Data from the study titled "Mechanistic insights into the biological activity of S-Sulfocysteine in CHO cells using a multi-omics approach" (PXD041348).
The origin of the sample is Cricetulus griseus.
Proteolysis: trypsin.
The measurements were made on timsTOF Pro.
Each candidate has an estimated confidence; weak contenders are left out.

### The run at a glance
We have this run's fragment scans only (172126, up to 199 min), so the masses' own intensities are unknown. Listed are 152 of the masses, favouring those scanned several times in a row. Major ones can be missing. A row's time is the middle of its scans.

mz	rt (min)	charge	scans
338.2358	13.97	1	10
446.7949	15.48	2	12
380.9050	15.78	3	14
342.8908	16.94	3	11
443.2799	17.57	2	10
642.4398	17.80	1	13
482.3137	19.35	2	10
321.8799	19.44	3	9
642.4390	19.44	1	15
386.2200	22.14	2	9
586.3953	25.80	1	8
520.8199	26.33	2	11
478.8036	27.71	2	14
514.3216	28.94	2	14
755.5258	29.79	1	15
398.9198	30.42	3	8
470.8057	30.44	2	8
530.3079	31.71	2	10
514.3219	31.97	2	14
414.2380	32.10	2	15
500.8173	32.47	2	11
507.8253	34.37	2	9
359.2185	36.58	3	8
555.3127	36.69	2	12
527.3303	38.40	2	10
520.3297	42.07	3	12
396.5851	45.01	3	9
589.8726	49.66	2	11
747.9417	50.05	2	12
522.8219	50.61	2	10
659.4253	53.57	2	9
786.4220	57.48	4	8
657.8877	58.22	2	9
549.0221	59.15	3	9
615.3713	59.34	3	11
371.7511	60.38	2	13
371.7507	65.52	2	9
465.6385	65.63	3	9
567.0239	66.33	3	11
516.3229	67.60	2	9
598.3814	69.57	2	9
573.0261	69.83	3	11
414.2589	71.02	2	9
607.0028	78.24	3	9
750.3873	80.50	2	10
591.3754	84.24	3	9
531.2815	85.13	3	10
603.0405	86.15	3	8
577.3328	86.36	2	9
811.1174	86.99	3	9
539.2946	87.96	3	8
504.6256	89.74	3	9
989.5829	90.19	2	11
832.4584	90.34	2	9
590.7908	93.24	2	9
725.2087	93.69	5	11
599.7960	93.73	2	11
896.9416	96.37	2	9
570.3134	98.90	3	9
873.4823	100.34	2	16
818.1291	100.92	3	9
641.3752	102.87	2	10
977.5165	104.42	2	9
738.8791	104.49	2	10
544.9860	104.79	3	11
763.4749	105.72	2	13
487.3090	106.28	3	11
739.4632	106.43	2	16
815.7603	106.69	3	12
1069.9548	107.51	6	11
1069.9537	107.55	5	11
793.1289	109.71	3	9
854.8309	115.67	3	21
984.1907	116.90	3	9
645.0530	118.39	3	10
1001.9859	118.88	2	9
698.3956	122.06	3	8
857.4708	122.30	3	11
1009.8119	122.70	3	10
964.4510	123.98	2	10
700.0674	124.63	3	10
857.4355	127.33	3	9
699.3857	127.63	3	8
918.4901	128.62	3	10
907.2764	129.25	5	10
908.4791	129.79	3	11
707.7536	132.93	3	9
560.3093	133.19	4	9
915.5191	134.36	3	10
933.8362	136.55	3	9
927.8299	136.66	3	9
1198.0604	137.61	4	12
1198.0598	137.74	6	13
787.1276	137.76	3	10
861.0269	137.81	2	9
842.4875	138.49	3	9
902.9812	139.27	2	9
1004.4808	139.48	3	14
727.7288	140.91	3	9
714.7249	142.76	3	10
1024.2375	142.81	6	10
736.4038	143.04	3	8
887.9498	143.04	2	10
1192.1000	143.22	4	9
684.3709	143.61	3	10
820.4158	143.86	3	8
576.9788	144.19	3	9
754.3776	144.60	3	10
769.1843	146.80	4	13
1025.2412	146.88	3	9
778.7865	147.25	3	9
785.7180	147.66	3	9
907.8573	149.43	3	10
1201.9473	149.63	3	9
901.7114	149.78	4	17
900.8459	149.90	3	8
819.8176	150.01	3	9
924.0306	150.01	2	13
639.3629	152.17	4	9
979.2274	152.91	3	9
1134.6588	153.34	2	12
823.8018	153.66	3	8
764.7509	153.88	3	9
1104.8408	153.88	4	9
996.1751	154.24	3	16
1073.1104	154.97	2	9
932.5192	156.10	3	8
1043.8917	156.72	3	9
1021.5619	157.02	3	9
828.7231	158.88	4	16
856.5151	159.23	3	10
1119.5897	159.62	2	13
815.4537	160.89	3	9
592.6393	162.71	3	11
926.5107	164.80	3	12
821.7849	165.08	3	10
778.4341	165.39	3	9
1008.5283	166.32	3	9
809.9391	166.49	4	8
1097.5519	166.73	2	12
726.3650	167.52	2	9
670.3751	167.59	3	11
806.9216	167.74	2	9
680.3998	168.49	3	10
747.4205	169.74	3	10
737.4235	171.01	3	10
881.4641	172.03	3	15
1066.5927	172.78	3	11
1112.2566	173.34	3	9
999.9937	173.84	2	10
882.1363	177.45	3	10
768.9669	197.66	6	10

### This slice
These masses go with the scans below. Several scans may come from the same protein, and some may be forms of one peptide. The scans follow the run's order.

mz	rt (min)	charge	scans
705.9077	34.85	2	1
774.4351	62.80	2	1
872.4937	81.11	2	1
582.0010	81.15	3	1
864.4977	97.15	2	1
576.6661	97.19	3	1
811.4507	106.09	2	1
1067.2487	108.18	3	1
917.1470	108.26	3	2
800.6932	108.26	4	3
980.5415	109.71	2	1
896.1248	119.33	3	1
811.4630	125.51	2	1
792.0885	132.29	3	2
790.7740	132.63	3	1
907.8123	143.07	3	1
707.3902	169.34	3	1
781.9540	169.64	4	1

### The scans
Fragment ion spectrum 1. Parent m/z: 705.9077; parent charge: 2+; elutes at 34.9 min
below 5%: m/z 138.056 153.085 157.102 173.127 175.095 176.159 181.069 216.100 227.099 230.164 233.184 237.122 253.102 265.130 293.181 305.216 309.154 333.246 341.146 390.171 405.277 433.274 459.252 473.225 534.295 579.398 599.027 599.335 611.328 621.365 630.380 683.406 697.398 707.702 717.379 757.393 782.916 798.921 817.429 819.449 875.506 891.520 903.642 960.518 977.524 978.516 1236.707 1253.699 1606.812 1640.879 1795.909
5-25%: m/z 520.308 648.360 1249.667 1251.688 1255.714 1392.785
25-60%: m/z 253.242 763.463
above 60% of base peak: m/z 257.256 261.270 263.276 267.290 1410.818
Best candidate: [TMTpro]-QSQPSQK[TMTpro] (prob. 0.90)
Peak annotations: {"y4": 763.463, "y5 +Q": 891.520, "b1 +[TMTpro]-Q": 433.274, "b2 +S": 520.308, "b3 +Q": 648.360, "b6 +PSQ": 960.518, "a1": 405.277, "precursor-NH3 2+": 697.398, "precursor": 1410.818, "intact tag": 305.216}

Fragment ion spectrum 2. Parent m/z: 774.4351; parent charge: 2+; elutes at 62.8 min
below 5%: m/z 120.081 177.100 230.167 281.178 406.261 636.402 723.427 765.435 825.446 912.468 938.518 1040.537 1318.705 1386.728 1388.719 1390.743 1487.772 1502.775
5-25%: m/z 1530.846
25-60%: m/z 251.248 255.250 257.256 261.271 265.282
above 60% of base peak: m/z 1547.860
Best candidate: [TMTpro]-TGFNTSQGK[TMTpro] (prob. 0.90)
Peak annotations: {"y3 +QGK[TMTpro]": 636.402, "y4 +S": 723.427, "y6 +NT": 938.518, "b1 +[TMTpro]-T": 406.261, "b5": 825.446, "b6 +S": 912.468, "b7 +Q": 1040.537, "precursor-H2O 2+": 765.435, "precursor": 1547.860, "immonium F": 120.081}

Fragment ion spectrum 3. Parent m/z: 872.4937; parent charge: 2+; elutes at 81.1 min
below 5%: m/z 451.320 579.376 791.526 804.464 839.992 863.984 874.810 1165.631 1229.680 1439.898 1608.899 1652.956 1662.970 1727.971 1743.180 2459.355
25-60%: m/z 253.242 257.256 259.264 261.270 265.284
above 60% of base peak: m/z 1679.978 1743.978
Best candidate: [Acetyl]-M[Oxidation]DK[TMTpro]SELVQK[TMTpro] (prob. 0.90)
Peak annotations: {"y1 +K[TMTpro]": 451.320, "y2 +Q": 579.376, "y4 +LV": 791.526, "y7 +K[TMTpro]SE": 1439.898, "precursor-NH3 2+": 863.984, "precursor": 1743.978}

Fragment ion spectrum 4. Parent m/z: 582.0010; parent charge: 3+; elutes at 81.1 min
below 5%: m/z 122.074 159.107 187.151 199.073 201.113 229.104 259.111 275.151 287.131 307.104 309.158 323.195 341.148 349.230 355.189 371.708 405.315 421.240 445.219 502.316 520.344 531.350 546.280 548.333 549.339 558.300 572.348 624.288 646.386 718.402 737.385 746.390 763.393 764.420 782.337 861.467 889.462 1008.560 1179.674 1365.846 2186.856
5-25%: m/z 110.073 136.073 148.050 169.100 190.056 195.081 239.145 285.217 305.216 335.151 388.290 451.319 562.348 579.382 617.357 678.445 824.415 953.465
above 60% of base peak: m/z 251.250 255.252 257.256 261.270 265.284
Best candidate: [Acetyl]-M[Oxidation]DK[TMTpro]SELVQK[TMTpro] (prob. 0.90)
Peak annotations: {"y1 +K[TMTpro]": 451.319, "y2 +Q": 579.382, "y3 +V": 678.445, "b1 +[Acetyl]-M[Oxidation]": 190.056, "b3 +DK[TMTpro]": 737.385, "b4 +S": 824.415, "b5 +E": 953.465, "y2-NH3": 562.348, "b5-CH4SO": 889.462, "intact tag": 305.216}

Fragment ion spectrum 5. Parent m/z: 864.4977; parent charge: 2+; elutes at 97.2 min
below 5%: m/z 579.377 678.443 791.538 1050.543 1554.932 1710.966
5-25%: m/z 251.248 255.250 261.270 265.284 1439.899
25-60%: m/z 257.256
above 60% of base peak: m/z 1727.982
Compared with scan 3, the neutral mass is about 15.99 Da lighter. Shared peaks include that scan's y2, y4 and y7.
Best candidate: [Acetyl]-MDK[TMTpro]SELVQK[TMTpro] (prob. 0.90)
Peak annotations: {"y2 +QK[TMTpro]": 579.377, "y3 +V": 678.443, "y4 +L": 791.538, "y7 +K[TMTpro]SE": 1439.899, "y8 +D": 1554.932, "b6": 1050.543, "precursor": 1727.982}

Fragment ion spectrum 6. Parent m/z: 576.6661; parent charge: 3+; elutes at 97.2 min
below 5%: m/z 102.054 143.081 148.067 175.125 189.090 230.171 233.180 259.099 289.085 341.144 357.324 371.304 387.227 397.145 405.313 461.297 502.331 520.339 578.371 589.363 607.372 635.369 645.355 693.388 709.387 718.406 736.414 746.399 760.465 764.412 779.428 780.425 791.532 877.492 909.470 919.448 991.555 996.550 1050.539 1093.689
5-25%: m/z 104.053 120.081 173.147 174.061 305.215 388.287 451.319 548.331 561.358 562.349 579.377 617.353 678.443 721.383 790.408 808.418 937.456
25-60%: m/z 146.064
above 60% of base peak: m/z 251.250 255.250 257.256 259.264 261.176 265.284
Same neutral mass as scan 5, at another charge and at about the same time. Shared peaks include scan 5's b6, y2, y3 and y4.
Best candidate: [Acetyl]-MDK[TMTpro]SELVQK[TMTpro] (prob. 0.99)
Peak annotations: {"y1 +K[TMTpro]": 451.319, "y2 +Q": 579.377, "y3 +V": 678.443, "y4 +L": 791.532, "b1 +[Acetyl]-M": 174.061, "b2 +D": 289.085, "b3 +K[TMTpro]": 721.383, "b4 +S": 808.418, "b5 +E": 937.456, "b6 +L": 1050.539, "y2-NH3": 562.349, "b4-H2O": 790.408, "b5-H2O": 919.448, "a1": 146.064, "a3": 693.388, "a4": 780.425, "a5": 909.470, "immonium E": 102.054, "immonium M": 104.053, "intact tag": 305.215}

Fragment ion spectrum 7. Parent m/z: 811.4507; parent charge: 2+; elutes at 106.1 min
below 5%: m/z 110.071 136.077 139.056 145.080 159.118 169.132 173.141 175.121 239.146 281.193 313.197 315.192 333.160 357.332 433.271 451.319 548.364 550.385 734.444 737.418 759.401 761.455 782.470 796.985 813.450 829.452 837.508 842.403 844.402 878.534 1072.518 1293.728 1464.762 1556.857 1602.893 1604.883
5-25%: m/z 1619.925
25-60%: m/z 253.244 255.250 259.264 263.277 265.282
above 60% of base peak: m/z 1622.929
Best candidate: [TMTpro]-QMYDMVVK[TMTpro] (prob. 0.90)
Peak annotations: {"y1 +K[TMTpro]": 451.319, "y2 +V": 550.385, "b1 +[TMTpro]-Q": 433.271, "b4 +MYD": 842.403, "b6 +MV": 1072.518, "immonium Y": 136.077}

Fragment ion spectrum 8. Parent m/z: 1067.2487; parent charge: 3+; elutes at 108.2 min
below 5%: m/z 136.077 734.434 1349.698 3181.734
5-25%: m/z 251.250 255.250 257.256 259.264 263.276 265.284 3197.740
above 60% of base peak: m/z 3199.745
Best candidate: [TMTpro]-QTTVSNSQQAYQEAFEISK[TMTpro]K[TMTpro] (prob. 0.60) / something unlisted (prob. 0.40)
Peak annotations: {"b4": 734.434, "b10": 1349.698, "precursor": 3199.745, "immonium Y": 136.077}

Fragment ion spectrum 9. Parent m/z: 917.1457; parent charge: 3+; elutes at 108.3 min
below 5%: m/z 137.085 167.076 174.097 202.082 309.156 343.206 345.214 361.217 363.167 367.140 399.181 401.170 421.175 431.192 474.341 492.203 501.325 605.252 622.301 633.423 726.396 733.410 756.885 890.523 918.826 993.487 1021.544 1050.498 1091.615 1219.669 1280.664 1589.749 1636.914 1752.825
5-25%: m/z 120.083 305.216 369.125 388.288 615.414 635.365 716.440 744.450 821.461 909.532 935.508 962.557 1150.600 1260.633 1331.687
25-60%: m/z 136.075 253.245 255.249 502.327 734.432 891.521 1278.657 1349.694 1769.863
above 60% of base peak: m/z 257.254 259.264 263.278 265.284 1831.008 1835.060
Best candidate: [TMTpro]-QTTVSNSQQAYQEAFEIS[Dehydrated]K[TMTpro] (prob. 0.85) / something unlisted (prob. 0.15)
Peak annotations: {"y3 +IS[Dehydrated]K[TMTpro]": 633.423, "y5 +FE": 909.532, "b3 +[TMTpro]-QTT": 635.365, "b4 +V": 734.432, "b5 +S": 821.461, "b6 +N": 935.508, "b8 +SQ": 1150.600, "b9 +Q": 1278.657, "b10 +A": 1349.694, "b13 +YQE": 1769.863, "y2-H2O": 502.327, "y3-H2O": 615.414, "y4-H2O": 744.450, "y5-H2O": 891.521, "y6-H2O": 962.557, "y8-H2O": 1219.669, "b10-H2O": 1331.687, "b13-NH3": 1752.825, "int QAY": 363.167, "int AYQE": 492.203, "immonium Y": 136.075, "intact tag": 305.216}

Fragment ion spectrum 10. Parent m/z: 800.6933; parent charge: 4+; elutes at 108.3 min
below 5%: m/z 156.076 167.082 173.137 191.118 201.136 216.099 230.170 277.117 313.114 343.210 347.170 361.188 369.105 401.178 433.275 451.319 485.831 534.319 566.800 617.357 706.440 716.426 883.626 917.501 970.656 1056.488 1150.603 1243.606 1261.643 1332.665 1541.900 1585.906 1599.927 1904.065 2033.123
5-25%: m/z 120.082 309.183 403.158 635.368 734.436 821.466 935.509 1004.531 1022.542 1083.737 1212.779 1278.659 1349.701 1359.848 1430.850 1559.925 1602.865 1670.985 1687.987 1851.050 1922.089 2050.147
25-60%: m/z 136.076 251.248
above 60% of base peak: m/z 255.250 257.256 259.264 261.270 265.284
Against scan 9, the neutral mass is about 450.33 Da heavier. The peaks in common include that scan's b3, b4, b5, b6, b8, b9 and b10. Shifted by that mass: scan 9's y3 to 1083.737 (y4 here), y5 to 1359.848 (y6 here).
Best candidate: [TMTpro]-QTTVSNSQQAYQEAFEISK[TMTpro]K[TMTpro] (prob. 0.99)
Peak annotations: {"y1 +K[TMTpro]": 451.319, "y2 +K[TMTpro]": 883.626, "y3 +S": 970.656, "y3 2+": 485.831, "y4 +I": 1083.737, "y5 +E": 1212.779, "y6 +F": 1359.848, "y8 +EA": 1559.925, "y9 +Q": 1687.987, "y10 +Y": 1851.050, "y11 +A": 1922.089, "y12 +Q": 2050.147, "b1 +[TMTpro]-Q": 433.275, "b2 +T": 534.319, "b3 +T": 635.368, "b4 +V": 734.436, "b5 +S": 821.466, "b6 +N": 935.509, "b7 +S": 1022.542, "b8 +Q": 1150.603, "b9 +Q": 1278.659, "b10 +A": 1349.701, "y11-H2O": 1904.065, "y12-NH3": 2033.123, "b3-H2O": 617.357, "b4-H2O": 716.426, "b6-H2O": 917.501, "b7-H2O": 1004.531, "b9-NH3": 1261.643, "b10-NH3": 1332.665, "a4": 706.440, "immonium F": 120.082, "immonium Y": 136.076}

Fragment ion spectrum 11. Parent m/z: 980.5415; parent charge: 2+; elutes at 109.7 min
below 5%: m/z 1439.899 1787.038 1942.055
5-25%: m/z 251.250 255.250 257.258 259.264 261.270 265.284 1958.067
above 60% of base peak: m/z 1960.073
Best candidate: [Acetyl]-MTMDK[TMTpro]SELVQK[TMTpro] (prob. 0.60) / something unlisted (prob. 0.40)
Peak annotations: {"y7": 1439.899, "y10 +TMD": 1787.038, "precursor": 1960.073}

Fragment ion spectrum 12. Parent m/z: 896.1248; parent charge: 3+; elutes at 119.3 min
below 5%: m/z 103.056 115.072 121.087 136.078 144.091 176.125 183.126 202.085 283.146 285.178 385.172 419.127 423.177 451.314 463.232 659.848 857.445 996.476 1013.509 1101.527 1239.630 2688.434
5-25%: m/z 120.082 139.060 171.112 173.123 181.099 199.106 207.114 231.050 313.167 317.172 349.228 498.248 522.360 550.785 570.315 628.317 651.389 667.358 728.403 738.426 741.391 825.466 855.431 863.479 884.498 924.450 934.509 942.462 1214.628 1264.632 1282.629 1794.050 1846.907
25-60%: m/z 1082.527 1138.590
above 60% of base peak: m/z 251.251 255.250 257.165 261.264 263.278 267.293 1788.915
Best candidate: [TMTpro]-YC[Carbamidomethyl]INSASLSFTPTDSSEAK[TMTpro] (prob. 0.99)
Peak annotations: {"y1 +K[TMTpro]": 451.314, "y2 +A": 522.360, "y3 +E": 651.389, "y4 +S": 738.426, "y5 +S": 825.466, "y8 +PTD": 1138.590, "y9 +T": 1239.630, "b2 +[TMTpro]-YC[Carbamidomethyl]": 628.317, "b3 +I": 741.391, "b4 +N": 855.431, "b5 +S": 942.462, "b6 +A": 1013.509, "y18-NH3 2+": 1101.527, "b5-H2O": 924.450, "b6-NH3": 996.476, "b7-H2O": 1082.527, "b9-H2O": 1282.629, "immonium F": 120.082, "immonium Y": 136.078, "immonium F isotope": 121.087}

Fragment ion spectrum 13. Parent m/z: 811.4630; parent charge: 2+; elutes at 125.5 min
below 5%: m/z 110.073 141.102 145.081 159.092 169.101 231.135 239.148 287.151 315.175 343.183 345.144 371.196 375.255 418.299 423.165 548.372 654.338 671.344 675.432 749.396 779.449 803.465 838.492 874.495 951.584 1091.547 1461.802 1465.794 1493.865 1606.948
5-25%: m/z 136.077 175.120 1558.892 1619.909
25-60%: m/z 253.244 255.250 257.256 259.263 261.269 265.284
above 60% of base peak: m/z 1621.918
Best candidate: [TMTpro]-LLSGYLPANVDR (prob. 0.80) / something unlisted (prob. 0.20)
Peak annotations: {"y1 +R": 175.120, "y6": 671.344, "y10": 1091.547, "b1 +[TMTpro]-L": 418.299, "b4 +LSG": 675.432, "b5 +Y": 838.492, "b6 +L": 951.584, "precursor": 1621.918, "immonium Y": 136.077}

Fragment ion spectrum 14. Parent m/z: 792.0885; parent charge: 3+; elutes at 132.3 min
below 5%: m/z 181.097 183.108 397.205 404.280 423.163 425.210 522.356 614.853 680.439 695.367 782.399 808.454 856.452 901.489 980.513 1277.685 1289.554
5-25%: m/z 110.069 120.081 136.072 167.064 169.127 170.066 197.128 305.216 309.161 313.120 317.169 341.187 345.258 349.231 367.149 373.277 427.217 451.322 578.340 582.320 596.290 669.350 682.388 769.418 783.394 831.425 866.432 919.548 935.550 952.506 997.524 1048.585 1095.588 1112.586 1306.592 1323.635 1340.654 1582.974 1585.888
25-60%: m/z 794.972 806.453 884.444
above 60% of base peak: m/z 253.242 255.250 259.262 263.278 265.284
Best candidate: [TMTpro]-VSSIDLEPTIDMSC[Carbamidomethyl]AK[TMTpro] (prob. 0.80) / [TMTpro]-VSSIDLEPTIMDSC[Carbamidomethyl]AK[TMTpro] (prob. 0.10)
The order of two neighbouring residues is in doubt.
Peak annotations under the best match: {"y1 +K[TMTpro]": 451.322, "y2 +A": 522.356, "y3 +C[Carbamidomethyl]": 682.388, "y4 +S": 769.418, "b1 +[TMTpro]-V": 404.280, "b3 +SS": 578.340, "b5 +ID": 806.453, "b6 +L": 919.548, "b7 +E": 1048.585, "intact tag": 305.216}

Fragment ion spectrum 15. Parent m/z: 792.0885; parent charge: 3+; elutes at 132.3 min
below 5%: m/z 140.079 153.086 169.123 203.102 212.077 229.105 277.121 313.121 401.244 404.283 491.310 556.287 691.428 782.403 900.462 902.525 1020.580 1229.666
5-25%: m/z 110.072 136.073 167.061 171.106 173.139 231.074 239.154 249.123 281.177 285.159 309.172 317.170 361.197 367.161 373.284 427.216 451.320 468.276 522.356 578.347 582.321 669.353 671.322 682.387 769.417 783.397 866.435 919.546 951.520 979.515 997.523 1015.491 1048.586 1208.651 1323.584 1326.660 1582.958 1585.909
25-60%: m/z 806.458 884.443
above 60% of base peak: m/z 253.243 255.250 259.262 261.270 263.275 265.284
Best candidate: [TMTpro]-VSSIDLEPTIDMSC[Carbamidomethyl]AK[TMTpro] (prob. 0.90)
Peak annotations: {"y1 +K[TMTpro]": 451.320, "y2 +A": 522.356, "y3 +C[Carbamidomethyl]": 682.387, "y4 +S": 769.417, "y5 +M": 900.462, "y6 +D": 1015.491, "y9 +PTI": 1326.660, "b1 +[TMTpro]-V": 404.283, "b2 +S": 491.310, "b3 +S": 578.347, "b4 +I": 691.428, "b5 +D": 806.458, "b6 +L": 919.546, "b7 +E": 1048.586}

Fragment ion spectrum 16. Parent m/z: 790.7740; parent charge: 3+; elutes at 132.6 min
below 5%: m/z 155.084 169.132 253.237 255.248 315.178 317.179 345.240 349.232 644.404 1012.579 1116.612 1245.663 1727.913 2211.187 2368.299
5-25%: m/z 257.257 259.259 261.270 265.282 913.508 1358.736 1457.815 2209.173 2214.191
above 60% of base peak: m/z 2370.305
Best candidate: [TMTpro]-WRPVASDEIVPGDIVSIGR (prob. 0.90)
Peak annotations: {"y6": 644.404, "y9 +PGD": 913.508, "y10 +V": 1012.579, "b7": 1116.612, "b8 +E": 1245.663, "b9 +I": 1358.736, "b10 +V": 1457.815, "precursor": 2370.305}

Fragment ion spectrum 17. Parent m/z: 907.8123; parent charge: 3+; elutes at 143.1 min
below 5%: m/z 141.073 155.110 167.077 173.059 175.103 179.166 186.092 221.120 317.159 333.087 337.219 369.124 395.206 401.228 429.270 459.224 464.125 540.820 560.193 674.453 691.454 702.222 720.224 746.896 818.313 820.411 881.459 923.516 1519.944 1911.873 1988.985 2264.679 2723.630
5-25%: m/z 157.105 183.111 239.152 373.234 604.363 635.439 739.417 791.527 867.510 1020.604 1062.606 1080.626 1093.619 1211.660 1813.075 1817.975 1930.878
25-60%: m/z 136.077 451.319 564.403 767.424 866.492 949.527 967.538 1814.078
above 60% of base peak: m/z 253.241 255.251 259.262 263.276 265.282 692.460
Best candidate: [TMTpro]-ELGYVTLMC[Carbamidomethyl]GDGTNDVGALK[TMTpro] (prob. 0.99)
Peak annotations: {"y1 +K[TMTpro]": 451.319, "y2 +L": 564.403, "y3 +A": 635.439, "y4 +G": 692.460, "y5 +V": 791.527, "y7 +ND": 1020.604, "b3 +[TMTpro]-ELG": 604.363, "b4 +Y": 767.424, "b5 +V": 866.492, "b6 +T": 967.538, "b7 +L": 1080.626, "b8 +M": 1211.660, "b15": 1930.878, "y4-H2O": 674.453, "b6-H2O": 949.527, "b7-H2O": 1062.606, "int C[Carbamidomethyl]GD": 333.087, "int MC[Carbamidomethyl]GD": 464.125, "immonium Y": 136.077}

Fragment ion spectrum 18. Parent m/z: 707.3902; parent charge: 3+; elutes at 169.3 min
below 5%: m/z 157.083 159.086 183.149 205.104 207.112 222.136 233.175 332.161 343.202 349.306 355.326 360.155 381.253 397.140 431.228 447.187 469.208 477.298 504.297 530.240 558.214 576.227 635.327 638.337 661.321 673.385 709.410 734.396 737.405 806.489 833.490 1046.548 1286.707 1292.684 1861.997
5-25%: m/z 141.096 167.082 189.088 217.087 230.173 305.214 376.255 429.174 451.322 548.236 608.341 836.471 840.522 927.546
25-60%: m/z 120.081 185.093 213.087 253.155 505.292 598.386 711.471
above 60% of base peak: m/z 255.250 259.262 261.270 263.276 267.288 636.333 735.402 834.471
Best candidate: [TMTpro]-AEMVVPDFSELFK[TMTpro] (prob. 0.99)
Peak annotations: {"y1 +K[TMTpro]": 451.322, "y2 +F": 598.386, "y3 +L": 711.471, "y4 +E": 840.522, "y5 +S": 927.546, "y8 +PDF": 1286.707, "b1 +[TMTpro]-A": 376.255, "b2 +E": 505.292, "b3 +M": 636.333, "b4 +V": 735.402, "b5 +V": 834.471, "b7 +PD": 1046.548, "y10-NH3 2+": 734.396, "a2": 477.298, "a3": 608.341, "int PDF": 360.155, "int PDFS": 447.187, "int PDFSE": 576.227, "immonium F": 120.081, "intact tag": 305.214}

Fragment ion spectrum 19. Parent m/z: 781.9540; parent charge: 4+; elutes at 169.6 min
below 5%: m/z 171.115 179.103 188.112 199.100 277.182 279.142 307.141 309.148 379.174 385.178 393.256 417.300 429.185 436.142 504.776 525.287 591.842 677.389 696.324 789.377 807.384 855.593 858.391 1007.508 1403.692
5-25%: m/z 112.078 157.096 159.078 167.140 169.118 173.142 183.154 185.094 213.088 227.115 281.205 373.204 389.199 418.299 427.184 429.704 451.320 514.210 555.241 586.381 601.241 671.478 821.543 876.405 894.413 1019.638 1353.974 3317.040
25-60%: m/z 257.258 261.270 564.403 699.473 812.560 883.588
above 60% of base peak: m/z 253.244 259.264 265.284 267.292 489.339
Best candidate: [TMTpro]-LAPLLAPPVPDVDSSLESPTGSLLK[TMTpro] (prob. 0.90)
Peak annotations: {"y1 +K[TMTpro]": 451.320, "y2 +L": 564.403, "y5 +GSL": 821.543, "y7 +PT": 1019.638, "b1 +[TMTpro]-L": 418.299, "b2 +A": 489.339, "b3 +P": 586.381, "b4 +L": 699.473, "b5 +L": 812.560, "b6 +A": 883.588, "a4": 671.478, "a6": 855.593, "int PDVD": 427.184}

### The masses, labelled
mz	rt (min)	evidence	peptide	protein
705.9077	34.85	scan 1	[TMTpro]-QSQPSQK[TMTpro]	Tbc1d22a
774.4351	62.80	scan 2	[TMTpro]-TGFNTSQGK[TMTpro]	Endoplasmic reticulum transmembrane helix translocase (A0A061INW5)
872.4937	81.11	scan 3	[Acetyl]-M[Oxidation]DK[TMTpro]SELVQK[TMTpro]	Ywhab
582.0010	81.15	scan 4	[Acetyl]-M[Oxidation]DK[TMTpro]SELVQK[TMTpro]	Ywhab
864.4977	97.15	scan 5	[Acetyl]-MDK[TMTpro]SELVQK[TMTpro]	Ywhab
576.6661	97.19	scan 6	[Acetyl]-MDK[TMTpro]SELVQK[TMTpro]	Ywhab
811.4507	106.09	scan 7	[TMTpro]-QMYDMVVK[TMTpro]	L-methionine (R)-S-oxide reductase (A0A061IQZ3)
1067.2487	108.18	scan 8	[TMTpro]-QTTVSNSQQAYQEAFEISK[TMTpro]K[TMTpro] (uncertain)	Ywhab, if the peptide is right
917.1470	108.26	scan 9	[TMTpro]-QTTVSNSQQAYQEAFEIS[Dehydrated]K[TMTpro]	Ywhab
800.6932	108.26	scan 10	[TMTpro]-QTTVSNSQQAYQEAFEISK[TMTpro]K[TMTpro]	Ywhab
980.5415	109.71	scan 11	[Acetyl]-MTMDK[TMTpro]SELVQK[TMTpro] (uncertain)	Ywhab, if the peptide is right
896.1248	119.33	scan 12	[TMTpro]-YC[Carbamidomethyl]INSASLSFTPTDSSEAK[TMTpro]	L-methionine (R)-S-oxide reductase (A0A061IQZ3)
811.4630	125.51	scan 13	[TMTpro]-LLSGYLPANVDR (uncertain)	Tbc1d22a, if the peptide is right
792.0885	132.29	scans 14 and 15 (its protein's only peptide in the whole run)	[TMTpro]-VSSIDLEPTIDMSC[Carbamidomethyl]AK[TMTpro]	Prolyl 3-hydroxylase OGFOD1 (A0A061IFR3) (rests on one peptide)
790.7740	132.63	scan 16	[TMTpro]-WRPVASDEIVPGDIVSIGR	Endoplasmic reticulum transmembrane helix translocase (A0A061INW5)
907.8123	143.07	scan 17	[TMTpro]-ELGYVTLMC[Carbamidomethyl]GDGTNDVGALK[TMTpro]	Endoplasmic reticulum transmembrane helix translocase (A0A061INW5)
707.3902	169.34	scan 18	[TMTpro]-AEMVVPDFSELFK[TMTpro]	Endoplasmic reticulum transmembrane helix translocase (A0A061INW5)
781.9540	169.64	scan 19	[TMTpro]-LAPLLAPPVPDVDSSLESPTGSLLK[TMTpro]	L-methionine (R)-S-oxide reductase (A0A061IQZ3)

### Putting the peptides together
- Scans 2, 16, 17 and 18: 4 peptides of Endoplasmic reticulum transmembrane helix translocase (H671_1g1170, A0A061INW5). These scans cover residues 224-236, 306-324, 414-422 and 851-870 of its 2145 residues.
- Scans 3, 4, 5, 6, 9 and 10: 3 peptides of 14-3-3 protein beta/alpha (Ywhab, A0A8C2MRH7). These scans cover residues 3-11 and 141-160 of its 246 residues. Scans 8 and 11 may belong here too.
- Scans 7, 12 and 19: 3 peptides of L-methionine (R)-S-oxide reductase (H671_1g1820, A0A061IQZ3). These scans cover residues 207-231, 509-516 and 1041-1059 of its 1077 residues.